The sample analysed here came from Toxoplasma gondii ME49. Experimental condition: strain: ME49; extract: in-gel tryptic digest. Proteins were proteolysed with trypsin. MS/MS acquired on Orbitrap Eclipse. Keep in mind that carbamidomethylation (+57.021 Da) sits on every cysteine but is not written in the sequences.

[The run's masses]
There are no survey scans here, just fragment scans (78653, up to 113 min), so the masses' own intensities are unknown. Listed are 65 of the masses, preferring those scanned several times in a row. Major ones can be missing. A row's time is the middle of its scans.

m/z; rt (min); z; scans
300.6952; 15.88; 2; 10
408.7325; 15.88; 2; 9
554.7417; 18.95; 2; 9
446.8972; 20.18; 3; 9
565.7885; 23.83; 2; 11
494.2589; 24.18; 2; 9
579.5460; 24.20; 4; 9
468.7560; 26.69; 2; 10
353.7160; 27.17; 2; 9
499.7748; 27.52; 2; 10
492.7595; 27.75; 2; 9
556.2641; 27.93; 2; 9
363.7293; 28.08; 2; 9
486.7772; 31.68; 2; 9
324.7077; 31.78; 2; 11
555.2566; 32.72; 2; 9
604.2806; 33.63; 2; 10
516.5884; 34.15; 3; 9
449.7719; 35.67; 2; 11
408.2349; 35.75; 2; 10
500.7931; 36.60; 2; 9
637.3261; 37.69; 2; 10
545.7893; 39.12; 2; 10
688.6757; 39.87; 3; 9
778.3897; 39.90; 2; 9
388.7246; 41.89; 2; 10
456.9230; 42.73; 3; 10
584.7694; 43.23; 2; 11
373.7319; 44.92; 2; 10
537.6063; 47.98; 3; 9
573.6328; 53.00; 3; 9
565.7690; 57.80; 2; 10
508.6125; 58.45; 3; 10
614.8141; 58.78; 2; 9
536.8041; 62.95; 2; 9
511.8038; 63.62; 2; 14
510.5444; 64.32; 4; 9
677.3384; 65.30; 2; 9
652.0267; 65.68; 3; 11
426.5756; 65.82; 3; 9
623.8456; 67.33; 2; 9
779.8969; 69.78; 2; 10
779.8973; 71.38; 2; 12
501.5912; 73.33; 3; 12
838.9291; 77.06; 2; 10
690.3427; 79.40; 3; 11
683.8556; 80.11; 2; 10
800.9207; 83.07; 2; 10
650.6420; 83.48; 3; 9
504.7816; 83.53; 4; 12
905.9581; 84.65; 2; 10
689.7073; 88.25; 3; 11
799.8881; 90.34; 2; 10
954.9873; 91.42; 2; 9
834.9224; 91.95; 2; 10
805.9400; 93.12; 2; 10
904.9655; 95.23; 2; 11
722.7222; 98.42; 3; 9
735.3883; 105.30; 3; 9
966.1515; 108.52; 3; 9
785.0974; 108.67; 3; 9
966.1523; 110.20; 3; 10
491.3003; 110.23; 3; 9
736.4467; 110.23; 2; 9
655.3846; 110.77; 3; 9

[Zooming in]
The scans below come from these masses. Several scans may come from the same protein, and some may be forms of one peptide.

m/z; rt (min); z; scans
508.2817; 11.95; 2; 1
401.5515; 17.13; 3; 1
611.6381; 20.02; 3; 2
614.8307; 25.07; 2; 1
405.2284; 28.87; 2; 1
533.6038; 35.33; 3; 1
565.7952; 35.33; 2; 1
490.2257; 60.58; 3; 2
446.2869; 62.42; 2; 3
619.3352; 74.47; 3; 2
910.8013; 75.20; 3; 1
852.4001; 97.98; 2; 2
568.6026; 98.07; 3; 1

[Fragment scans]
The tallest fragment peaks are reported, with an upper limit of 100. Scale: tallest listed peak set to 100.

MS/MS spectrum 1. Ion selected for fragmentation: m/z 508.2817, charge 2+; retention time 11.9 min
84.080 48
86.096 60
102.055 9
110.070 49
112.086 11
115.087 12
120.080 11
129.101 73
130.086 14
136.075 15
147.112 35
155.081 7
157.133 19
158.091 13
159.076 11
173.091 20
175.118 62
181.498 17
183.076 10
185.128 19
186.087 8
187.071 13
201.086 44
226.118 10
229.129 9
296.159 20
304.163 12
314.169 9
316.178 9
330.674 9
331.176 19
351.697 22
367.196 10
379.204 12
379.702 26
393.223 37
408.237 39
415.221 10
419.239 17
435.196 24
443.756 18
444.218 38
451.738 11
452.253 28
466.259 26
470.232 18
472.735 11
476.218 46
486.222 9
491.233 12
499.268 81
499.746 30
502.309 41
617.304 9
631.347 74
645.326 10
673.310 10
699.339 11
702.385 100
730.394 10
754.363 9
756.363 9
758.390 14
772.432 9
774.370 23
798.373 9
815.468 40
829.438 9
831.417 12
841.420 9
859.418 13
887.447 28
Labelled peaks: 175.118 y1 +R, 502.309 y4 +AQK, 631.347 y5 +E, 316.178 y5++, 702.385 y6 +A, 351.697 y6++, 815.468 y7 +L, 408.237 y7++, 443.756 y8++ +A, 201.086 b2 +EA, 314.169 b3 +L, 158.091 y1-NH3, 183.076 b2-H2O, 296.159 b3-H2O, 367.196 b4-H2O, 102.055 a1, 173.091 a2, 499.268 precursor-H2O++, 157.133 internal AL-CO, 185.128 internal AL, 84.080 imm(K-NH3), 86.096 imm(L/I), 112.086 imm(R-NH3)
First choice: EALAEAQKR, probability 0.99

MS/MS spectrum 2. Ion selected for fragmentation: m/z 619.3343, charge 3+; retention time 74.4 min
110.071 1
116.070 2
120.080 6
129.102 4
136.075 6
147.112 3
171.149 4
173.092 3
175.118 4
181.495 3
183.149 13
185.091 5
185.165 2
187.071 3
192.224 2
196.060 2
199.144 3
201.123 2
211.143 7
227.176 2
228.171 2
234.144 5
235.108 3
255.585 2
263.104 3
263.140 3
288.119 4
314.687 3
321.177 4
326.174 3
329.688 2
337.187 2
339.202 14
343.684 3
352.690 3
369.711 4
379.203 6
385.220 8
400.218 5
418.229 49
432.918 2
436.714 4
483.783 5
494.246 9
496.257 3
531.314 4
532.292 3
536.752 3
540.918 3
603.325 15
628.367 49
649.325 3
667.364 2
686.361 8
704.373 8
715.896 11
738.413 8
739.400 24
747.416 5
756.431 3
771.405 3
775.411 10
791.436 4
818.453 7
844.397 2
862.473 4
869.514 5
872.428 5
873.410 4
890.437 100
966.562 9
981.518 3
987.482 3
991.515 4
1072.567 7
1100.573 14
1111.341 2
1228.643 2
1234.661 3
Labelled peaks: 147.112 y1 +K, 234.144 y2 +S, 321.177 y3 +S, 418.229 y4 +P, 531.314 y5 +L, 628.367 y6 +P, 314.687 y6++, 756.431 y7 +Q, 869.514 y8 +L, 966.562 y9 +P, 483.783 y9++, 385.220 b3 +RLD, 532.292 b4 +F, 603.325 b5 +A, 704.373 b6 +T, 352.690 b6++, 775.411 b7 +A, 890.437 b8 +D, 987.482 b9 +P, 494.246 b9++, 1100.573 b10 +L, 1228.643 b11 +Q, 129.102 y1-H2O, 400.218 y4-H2O, 738.413 y7-H2O, 739.400 y7-NH3, 369.711 y7-H2O++, 686.361 b6-H2O, 343.684 b6-H2O++, 379.203 b7-H2O++, 872.428 b8-H2O, 873.410 b8-NH3, 436.714 b8-H2O++, 747.416 a7, 173.092 internal AT, 183.149 internal PL-CO, 185.091 internal PS, 187.071 internal AD, 211.143 internal PL, 235.108 internal DF-CO, 263.104 internal DF, 288.119 internal TAD, 339.202 internal PLQ, 120.080 imm(F)
First choice: RLDFATADPLQPLPSSK, probability 0.99

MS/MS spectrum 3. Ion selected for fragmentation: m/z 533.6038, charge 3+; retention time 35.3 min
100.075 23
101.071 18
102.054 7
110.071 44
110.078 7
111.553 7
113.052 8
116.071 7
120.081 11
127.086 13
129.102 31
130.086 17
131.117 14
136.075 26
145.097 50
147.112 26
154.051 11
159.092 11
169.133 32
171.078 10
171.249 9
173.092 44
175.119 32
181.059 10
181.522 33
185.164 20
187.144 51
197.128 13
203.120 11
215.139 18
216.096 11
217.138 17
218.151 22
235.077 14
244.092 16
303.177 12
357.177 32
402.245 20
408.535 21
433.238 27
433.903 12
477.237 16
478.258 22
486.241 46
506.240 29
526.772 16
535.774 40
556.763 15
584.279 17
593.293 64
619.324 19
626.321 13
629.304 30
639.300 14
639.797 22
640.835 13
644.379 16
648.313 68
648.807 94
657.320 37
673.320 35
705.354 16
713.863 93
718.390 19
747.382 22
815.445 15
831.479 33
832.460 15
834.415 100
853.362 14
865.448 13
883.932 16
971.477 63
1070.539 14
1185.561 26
Labelled peaks: 147.112 y1 +K, 218.151 y2 +A, 506.240 y4 +CQ, 619.324 y5 +L, 747.382 y6 +Q, 834.415 y7 +S, 971.477 y8 +H, 486.241 y8++, 1070.539 y9 +V, 535.774 y9++, 1185.561 y10 +D, 593.293 y10++, 657.320 y11++ +Q, 713.863 y12++ +L, 173.092 b2 +AT, 129.102 y1-H2O, 130.086 y1-NH3, 477.237 y8-H2O++, 526.772 y9-H2O++, 584.279 y10-H2O++, 648.313 y11-H2O++, 648.807 y11-NH3++, 705.354 y12-NH3++, 145.097 a2, 187.144 internal TL-CO, 197.128 internal TL-H2O, 215.139 internal TL, 216.096 internal SQ, 244.092 internal QD, 357.177 internal LQD, 101.071 imm(Q), 110.071 imm(H)
First choice: ATLQDVHSQLCQAK, probability 0.99

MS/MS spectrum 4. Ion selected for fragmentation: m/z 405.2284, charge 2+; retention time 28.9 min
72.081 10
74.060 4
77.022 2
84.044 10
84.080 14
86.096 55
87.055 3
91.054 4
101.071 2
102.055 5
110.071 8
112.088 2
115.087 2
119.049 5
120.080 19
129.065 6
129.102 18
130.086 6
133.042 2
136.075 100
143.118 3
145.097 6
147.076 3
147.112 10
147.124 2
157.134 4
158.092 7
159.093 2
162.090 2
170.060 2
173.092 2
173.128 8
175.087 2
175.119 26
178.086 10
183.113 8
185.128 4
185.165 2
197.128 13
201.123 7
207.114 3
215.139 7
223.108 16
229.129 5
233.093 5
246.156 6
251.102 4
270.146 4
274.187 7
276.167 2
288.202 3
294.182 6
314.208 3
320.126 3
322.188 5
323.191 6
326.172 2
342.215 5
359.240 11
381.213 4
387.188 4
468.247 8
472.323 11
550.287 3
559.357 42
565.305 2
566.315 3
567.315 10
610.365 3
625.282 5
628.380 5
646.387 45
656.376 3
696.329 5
Labelled peaks: 175.119 y1 +R, 246.156 y2 +A, 359.240 y3 +L, 472.323 y4 +L, 559.357 y5 +S, 646.387 y6 +S, 251.102 b2 +YS, 158.092 y1-NH3, 229.129 y2-NH3, 342.215 y3-NH3, 628.380 y6-H2O, 233.093 b2-H2O, 320.126 b3-H2O, 223.108 a2, 157.134 internal LA-CO, 173.128 internal SL-CO, 183.113 internal SL-H2O, 185.128 internal LA, 201.123 internal SL, 314.208 internal SLL, 86.096 imm(L/I), 112.088 imm(R-NH3), 136.075 imm(Y)
First choice: YSSLLAR, probability 0.99

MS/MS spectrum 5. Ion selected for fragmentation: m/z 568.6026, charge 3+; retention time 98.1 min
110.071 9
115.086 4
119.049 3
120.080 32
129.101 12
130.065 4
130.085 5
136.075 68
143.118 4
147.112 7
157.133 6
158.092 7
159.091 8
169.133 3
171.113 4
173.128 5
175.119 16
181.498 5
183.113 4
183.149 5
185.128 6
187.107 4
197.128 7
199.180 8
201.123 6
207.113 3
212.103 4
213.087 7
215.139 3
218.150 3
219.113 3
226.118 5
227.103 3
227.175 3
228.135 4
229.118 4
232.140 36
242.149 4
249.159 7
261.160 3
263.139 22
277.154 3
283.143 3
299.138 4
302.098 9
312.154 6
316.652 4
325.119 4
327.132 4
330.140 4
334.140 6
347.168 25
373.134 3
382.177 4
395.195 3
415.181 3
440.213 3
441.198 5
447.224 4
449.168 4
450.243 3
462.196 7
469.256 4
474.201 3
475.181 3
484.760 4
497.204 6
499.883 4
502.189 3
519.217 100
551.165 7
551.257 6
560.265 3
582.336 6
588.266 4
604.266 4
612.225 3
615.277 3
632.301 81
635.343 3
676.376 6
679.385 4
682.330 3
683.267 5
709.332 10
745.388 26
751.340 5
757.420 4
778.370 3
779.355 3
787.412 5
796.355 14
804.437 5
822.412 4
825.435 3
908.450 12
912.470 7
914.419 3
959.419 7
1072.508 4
Labelled peaks: 175.119 y1 +R, 232.140 y2 +G, 347.168 y3 +D, 462.196 y4 +D, 519.217 y5 +G, 632.301 y6 +L, 316.652 y6++, 745.388 y7 +I, 908.450 y8 +Y, 185.128 b2 +LA, 415.181 b4 +DD, 796.355 b7 +AFY, 959.419 b8 +Y, 1072.508 b9 +I, 158.092 y1-NH3, 330.140 y3-NH3, 502.189 y5-NH3, 751.340 y13-H2O++, 615.277 b6-H2O, 157.133 a2, 143.118 internal LG-CO, 171.113 internal LG, 199.180 internal IL-CO, 219.113 internal AF, 227.175 internal IL, 249.159 internal YI-CO, 277.154 internal YI, 302.098 internal ADD, 334.140 internal DAF, 373.134 internal ADDA, 382.177 internal AFY, 449.168 internal DDAF, 474.201 internal FYY, 497.204 internal DAFY, 120.080 imm(F), 136.075 imm(Y)
First choice: LADDAFYYILGDDGR, probability 0.99

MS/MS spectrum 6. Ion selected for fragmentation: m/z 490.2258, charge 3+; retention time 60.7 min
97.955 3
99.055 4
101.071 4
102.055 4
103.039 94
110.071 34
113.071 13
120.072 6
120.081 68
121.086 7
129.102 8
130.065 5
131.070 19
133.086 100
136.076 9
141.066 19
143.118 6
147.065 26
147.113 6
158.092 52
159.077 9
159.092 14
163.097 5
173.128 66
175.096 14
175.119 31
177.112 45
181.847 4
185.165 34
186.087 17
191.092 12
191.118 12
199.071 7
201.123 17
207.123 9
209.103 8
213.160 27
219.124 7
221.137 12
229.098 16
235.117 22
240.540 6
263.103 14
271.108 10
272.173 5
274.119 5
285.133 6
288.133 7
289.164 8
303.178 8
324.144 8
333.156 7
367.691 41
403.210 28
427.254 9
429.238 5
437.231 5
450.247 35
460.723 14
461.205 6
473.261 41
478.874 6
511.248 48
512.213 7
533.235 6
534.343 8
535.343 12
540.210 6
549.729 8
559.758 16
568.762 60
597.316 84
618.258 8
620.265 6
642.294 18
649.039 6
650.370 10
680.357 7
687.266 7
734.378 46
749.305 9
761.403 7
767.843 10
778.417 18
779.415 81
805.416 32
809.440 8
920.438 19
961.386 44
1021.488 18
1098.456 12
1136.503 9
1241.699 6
Labelled peaks: 175.119 y1 +R, 303.178 y2 +Q, 450.247 y3 +F, 597.316 y4 +F, 734.378 y5 +H, 367.691 y5++, 805.416 y6 +A, 403.210 y6++, 920.438 y7 +D, 460.723 y7++, 1021.488 y8 +T, 511.248 y8++, 568.762 y9++ +D, 642.294 y10++ +F, 186.087 b2 +NA, 333.156 b3 +F, 559.758 y9-H2O++, 158.092 a2, 101.071 imm(Q), 110.071 imm(H), 120.081 imm(F), 121.086 imm(F) M+1
First choice: NAFDTDAHFFQR, probability 0.99
Likely interfering peptide: VLVLLWHHPDESDENR/4 at m/z 490.50, with 213.160 b2, 289.164 y2, 533.235 y4, 620.265 y5, 749.305 y6, 961.386 y8

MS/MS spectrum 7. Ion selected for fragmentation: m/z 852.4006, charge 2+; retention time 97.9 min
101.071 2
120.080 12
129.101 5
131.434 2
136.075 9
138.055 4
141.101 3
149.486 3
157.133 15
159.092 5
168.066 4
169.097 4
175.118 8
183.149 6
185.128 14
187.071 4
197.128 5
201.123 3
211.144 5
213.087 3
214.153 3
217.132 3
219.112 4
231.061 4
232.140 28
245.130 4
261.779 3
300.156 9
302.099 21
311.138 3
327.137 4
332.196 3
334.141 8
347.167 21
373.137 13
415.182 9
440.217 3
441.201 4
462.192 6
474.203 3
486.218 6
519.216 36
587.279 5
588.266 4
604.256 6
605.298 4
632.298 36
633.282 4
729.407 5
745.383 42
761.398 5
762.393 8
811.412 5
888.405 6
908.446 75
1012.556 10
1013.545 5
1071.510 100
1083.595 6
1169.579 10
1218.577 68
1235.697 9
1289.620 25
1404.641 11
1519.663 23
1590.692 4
The same neutral mass as scan 5, in a different charge state and at about the same time. Recurring here: scan 5's y1, y2, y3, y4, y5, y6, y7 and y8.
Labelled peaks: 175.118 y1 +R, 232.140 y2 +G, 347.167 y3 +D, 462.192 y4 +D, 519.216 y5 +G, 632.298 y6 +L, 745.383 y7 +I, 908.446 y8 +Y, 1071.510 y9 +Y, 1218.577 y10 +F, 1289.620 y11 +A, 1404.641 y12 +D, 1519.663 y13 +D, 1590.692 y14 +A, 185.128 b2 +LA, 300.156 b3 +D, 415.182 b4 +D, 486.218 b5 +A, 633.282 b6 +F, 157.133 a2, 187.071 internal AD, 219.112 internal AF, 231.061 internal DD, 302.099 internal ADD, 311.138 internal FY, 334.141 internal DAF, 373.137 internal ADDA, 440.217 internal YYI, 474.203 internal FYY, 120.080 imm(F), 136.075 imm(Y)
First choice: LADDAFYYILGDDGR, probability 0.99

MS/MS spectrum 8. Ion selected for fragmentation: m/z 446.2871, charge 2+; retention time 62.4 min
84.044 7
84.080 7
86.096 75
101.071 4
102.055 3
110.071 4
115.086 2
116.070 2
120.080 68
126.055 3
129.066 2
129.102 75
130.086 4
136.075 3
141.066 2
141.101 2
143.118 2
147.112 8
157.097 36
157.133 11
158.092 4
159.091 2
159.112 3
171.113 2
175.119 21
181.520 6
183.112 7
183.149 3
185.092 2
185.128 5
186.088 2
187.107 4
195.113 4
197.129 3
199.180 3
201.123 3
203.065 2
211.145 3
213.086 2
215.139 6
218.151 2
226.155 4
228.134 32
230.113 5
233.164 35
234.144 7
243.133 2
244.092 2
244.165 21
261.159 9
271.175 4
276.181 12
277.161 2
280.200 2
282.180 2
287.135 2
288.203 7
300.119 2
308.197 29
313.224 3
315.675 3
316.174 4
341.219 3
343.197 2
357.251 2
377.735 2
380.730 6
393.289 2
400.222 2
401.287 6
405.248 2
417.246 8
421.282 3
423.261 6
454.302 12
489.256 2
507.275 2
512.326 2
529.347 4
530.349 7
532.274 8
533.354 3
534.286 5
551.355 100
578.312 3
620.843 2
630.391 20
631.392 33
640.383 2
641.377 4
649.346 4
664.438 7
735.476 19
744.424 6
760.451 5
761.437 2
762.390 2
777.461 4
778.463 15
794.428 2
Labelled peaks: 147.112 y1 +K, 244.165 y2 +P, 357.251 y3 +L, 454.302 y4 +P, 551.355 y5 +P, 276.181 y5++, 664.438 y6 +L, 735.476 y7 +A, 157.097 b2 +GV, 228.134 b3 +A, 341.219 b4 +L, 130.086 y1-NH3, 226.155 y2-H2O, 630.391 b7-H2O, 129.102 a2, 313.224 a4, 143.118 internal VA-CO, 157.133 internal AL-CO, 171.113 internal VA, 183.149 internal LP-CO, 185.128 internal AL, 195.113 internal PP, 211.145 internal LP, 282.180 internal ALP, 308.197 internal LPP, 405.248 internal PPLP, 421.282 internal LPPL, 84.080 imm(K-NH3), 86.096 imm(L/I)
First choice: GVALPPLPK, probability 0.99

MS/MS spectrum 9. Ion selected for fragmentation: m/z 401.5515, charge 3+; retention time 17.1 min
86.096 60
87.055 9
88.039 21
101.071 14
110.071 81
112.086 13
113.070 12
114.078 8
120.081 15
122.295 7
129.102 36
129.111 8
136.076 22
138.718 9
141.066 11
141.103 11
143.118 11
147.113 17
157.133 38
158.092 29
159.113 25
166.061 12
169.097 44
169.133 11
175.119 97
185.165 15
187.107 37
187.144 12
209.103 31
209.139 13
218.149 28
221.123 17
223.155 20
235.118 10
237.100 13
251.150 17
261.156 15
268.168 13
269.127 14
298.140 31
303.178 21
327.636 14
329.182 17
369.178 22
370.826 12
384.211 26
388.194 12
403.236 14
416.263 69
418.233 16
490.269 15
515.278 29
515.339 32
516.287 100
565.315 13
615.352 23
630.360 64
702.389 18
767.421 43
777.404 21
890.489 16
Labelled peaks: 175.119 y1 +R, 303.178 y2 +Q, 416.263 y3 +L, 515.339 y4 +V, 630.360 y5 +D, 767.421 y6 +H, 384.211 y6++, 87.055 a1, 158.092 a2, 86.096 imm(L/I), 88.039 imm(D), 101.071 imm(Q), 110.071 imm(H), 112.086 imm(R-NH3)
First choice: NAHLHDVLQR, probability 0.99

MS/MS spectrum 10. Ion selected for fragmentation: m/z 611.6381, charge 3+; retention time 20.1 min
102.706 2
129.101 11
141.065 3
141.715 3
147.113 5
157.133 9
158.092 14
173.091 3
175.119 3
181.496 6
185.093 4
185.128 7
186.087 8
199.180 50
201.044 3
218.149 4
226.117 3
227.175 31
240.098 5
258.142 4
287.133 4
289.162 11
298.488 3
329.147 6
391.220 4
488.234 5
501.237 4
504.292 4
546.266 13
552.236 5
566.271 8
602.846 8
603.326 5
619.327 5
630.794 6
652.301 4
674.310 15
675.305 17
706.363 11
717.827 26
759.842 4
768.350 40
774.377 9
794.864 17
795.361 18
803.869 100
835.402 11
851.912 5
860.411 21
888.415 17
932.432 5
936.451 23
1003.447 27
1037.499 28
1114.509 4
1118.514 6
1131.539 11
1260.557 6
Labelled peaks: 175.119 y1 +R, 289.162 y2 +N, 546.266 y4 +QE, 675.305 y5 +E, 774.377 y6 +V, 888.415 y7 +N, 1003.447 y8 +D, 1131.539 y9 +K, 566.271 y9++, 630.794 y10++ +E, 674.310 y11++ +S, 717.827 y12++ +S, 768.350 y13++ +T, 803.869 y14++ +A, 860.411 y15++ +L, 227.175 b2 +LL, 158.092 y1-NH3, 329.147 y5-H2O++, 1114.509 y9-NH3, 759.842 y13-NH3++, 794.864 y14-H2O++, 795.361 y14-NH3++, 199.180 a2, 157.133 internal LA-CO, 173.091 internal AT, 185.128 internal LA, 258.142 internal EK
First choice: LLATSSEKDNVEQENR, probability 0.99

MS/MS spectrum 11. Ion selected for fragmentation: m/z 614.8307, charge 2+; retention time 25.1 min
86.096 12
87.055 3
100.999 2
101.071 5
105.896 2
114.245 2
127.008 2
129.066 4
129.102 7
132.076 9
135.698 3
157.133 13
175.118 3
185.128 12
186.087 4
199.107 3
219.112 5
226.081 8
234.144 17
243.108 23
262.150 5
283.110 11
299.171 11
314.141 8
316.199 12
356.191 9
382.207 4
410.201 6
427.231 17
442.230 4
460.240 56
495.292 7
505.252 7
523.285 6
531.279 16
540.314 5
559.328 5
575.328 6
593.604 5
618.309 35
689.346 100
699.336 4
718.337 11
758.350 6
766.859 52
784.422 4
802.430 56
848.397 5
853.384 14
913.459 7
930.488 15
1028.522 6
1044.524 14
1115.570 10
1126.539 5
Labelled peaks: 234.144 y2 +SK, 460.240 y4 +PE, 531.279 y5 +A, 618.309 y6 +S, 689.346 y7 +A, 802.430 y8 +L, 930.488 y9 +Q, 1044.524 y10 +N, 1115.570 y11 +A, 185.128 b2 +LA, 299.171 b3 +N, 427.231 b4 +Q, 540.314 b5 +L, 129.102 y1-H2O, 442.230 y4-H2O, 784.422 y8-H2O, 913.459 y9-NH3, 410.201 b4-NH3, 523.285 b5-NH3, 157.133 a2, 186.087 internal AN, 243.108 internal NQ, 356.191 internal NQL, 86.096 imm(L/I), 87.055 imm(N), 101.071 imm(Q)
First choice: LANQLASAPESK, probability 0.99

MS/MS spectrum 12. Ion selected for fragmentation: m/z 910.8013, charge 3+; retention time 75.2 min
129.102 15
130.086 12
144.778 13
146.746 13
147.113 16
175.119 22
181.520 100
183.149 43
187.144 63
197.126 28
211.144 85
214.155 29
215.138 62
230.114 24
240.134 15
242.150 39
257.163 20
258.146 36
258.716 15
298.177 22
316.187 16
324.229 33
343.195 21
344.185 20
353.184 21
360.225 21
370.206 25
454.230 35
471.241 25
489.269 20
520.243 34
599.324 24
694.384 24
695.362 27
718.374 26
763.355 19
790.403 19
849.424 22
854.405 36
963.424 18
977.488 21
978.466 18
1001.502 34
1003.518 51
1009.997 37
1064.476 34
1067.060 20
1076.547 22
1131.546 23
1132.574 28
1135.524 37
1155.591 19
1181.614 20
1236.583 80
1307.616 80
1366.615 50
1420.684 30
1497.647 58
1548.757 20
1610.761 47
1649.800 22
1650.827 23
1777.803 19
Labelled peaks: 175.119 y1 +R, 520.243 y4 +ESE, 763.355 y6 +KD, 963.424 y8 +AE, 1064.476 y9 +T, 1135.524 y10 +A, 1236.583 y11 +T, 1307.616 y12 +A, 1420.684 y13 +L, 1548.757 y14 +Q, 1649.800 y15 +T, 1009.997 y19++, 242.150 b2 +QL, 370.206 b3 +Q, 599.324 b5 +TQ, 1001.502 y19-NH3++, 353.184 b3-NH3, 454.230 b4-NH3, 694.384 b6-H2O, 695.362 b6-NH3, 214.155 a2, 343.195 internal LQT
First choice: QLQTQLAAVQTQLATATAEKDESER, probability 0.99

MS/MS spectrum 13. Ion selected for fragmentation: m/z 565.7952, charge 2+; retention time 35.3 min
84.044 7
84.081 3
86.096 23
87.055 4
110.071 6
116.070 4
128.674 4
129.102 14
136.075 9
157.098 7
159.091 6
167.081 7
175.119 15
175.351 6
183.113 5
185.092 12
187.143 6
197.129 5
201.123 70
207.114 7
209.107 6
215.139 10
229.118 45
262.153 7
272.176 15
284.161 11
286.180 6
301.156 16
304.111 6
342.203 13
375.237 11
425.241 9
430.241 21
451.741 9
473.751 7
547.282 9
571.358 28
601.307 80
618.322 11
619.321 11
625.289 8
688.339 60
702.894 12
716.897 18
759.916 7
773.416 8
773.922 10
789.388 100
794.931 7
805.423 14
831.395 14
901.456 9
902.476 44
Labelled peaks: 175.119 y1 +R, 601.307 y6, 301.156 y6++, 688.339 y7 +S, 789.388 y8 +T, 902.476 y9 +L, 451.741 y9++, 229.118 b2 +DL, 342.203 b3 +L, 425.241 b4-H2O, 201.123 a2, 157.098 internal SP-CO, 167.081 internal SP-H2O, 185.092 internal SP, 187.143 internal LT-CO, 197.129 internal LT-H2O, 215.139 internal LT, 86.096 imm(L/I), 87.055 imm(N)
First choice: DLLTSPSGANR, probability 0.99

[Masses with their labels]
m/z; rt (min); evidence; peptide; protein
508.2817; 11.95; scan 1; EALAEAQKR; Uncharacterized protein (S8ERD7)
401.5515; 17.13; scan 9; NAHLHDVLQR; Uncharacterized protein (S8ERD7)
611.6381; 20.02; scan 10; LLATSSEKDNVEQENR; Uncharacterized protein (S8ERD7)
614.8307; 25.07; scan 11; LANQLASAPESK; Uncharacterized protein (S8ERD7)
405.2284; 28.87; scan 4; YSSLLAR; Uncharacterized protein (S8ERD7)
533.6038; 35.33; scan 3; ATLQDVHSQLCQAK; Uncharacterized protein (S8ERD7)
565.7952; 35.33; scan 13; DLLTSPSGANR; Uncharacterized protein (S8ERD7)
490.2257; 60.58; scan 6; NAFDTDAHFFQR; Uncharacterized protein (S8ERD7)
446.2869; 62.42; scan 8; GVALPPLPK; Uncharacterized protein (S8ERD7)
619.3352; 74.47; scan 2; RLDFATADPLQPLPSSK; Uncharacterized protein (S8ERD7)
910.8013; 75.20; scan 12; QLQTQLAAVQTQLATATAEKDESER; Uncharacterized protein (S8ERD7)
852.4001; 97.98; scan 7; LADDAFYYILGDDGR; Uncharacterized protein (S8ERD7)
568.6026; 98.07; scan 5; LADDAFYYILGDDGR; Uncharacterized protein (S8ERD7)

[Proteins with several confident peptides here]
- Scans 1, 2, 3, 4, 5, 6, 7, 8, 9, 10, 11, 12 and 13: 12 peptides of Uncharacterized protein (TGME49_313480, S8ERD7). These scans cover residues 334-349, 387-411, 471-479, 516-525, 544-557, 593-601, 616-622, 662-689, 735-746, 749-760 and 860-874 of its 1381 residues.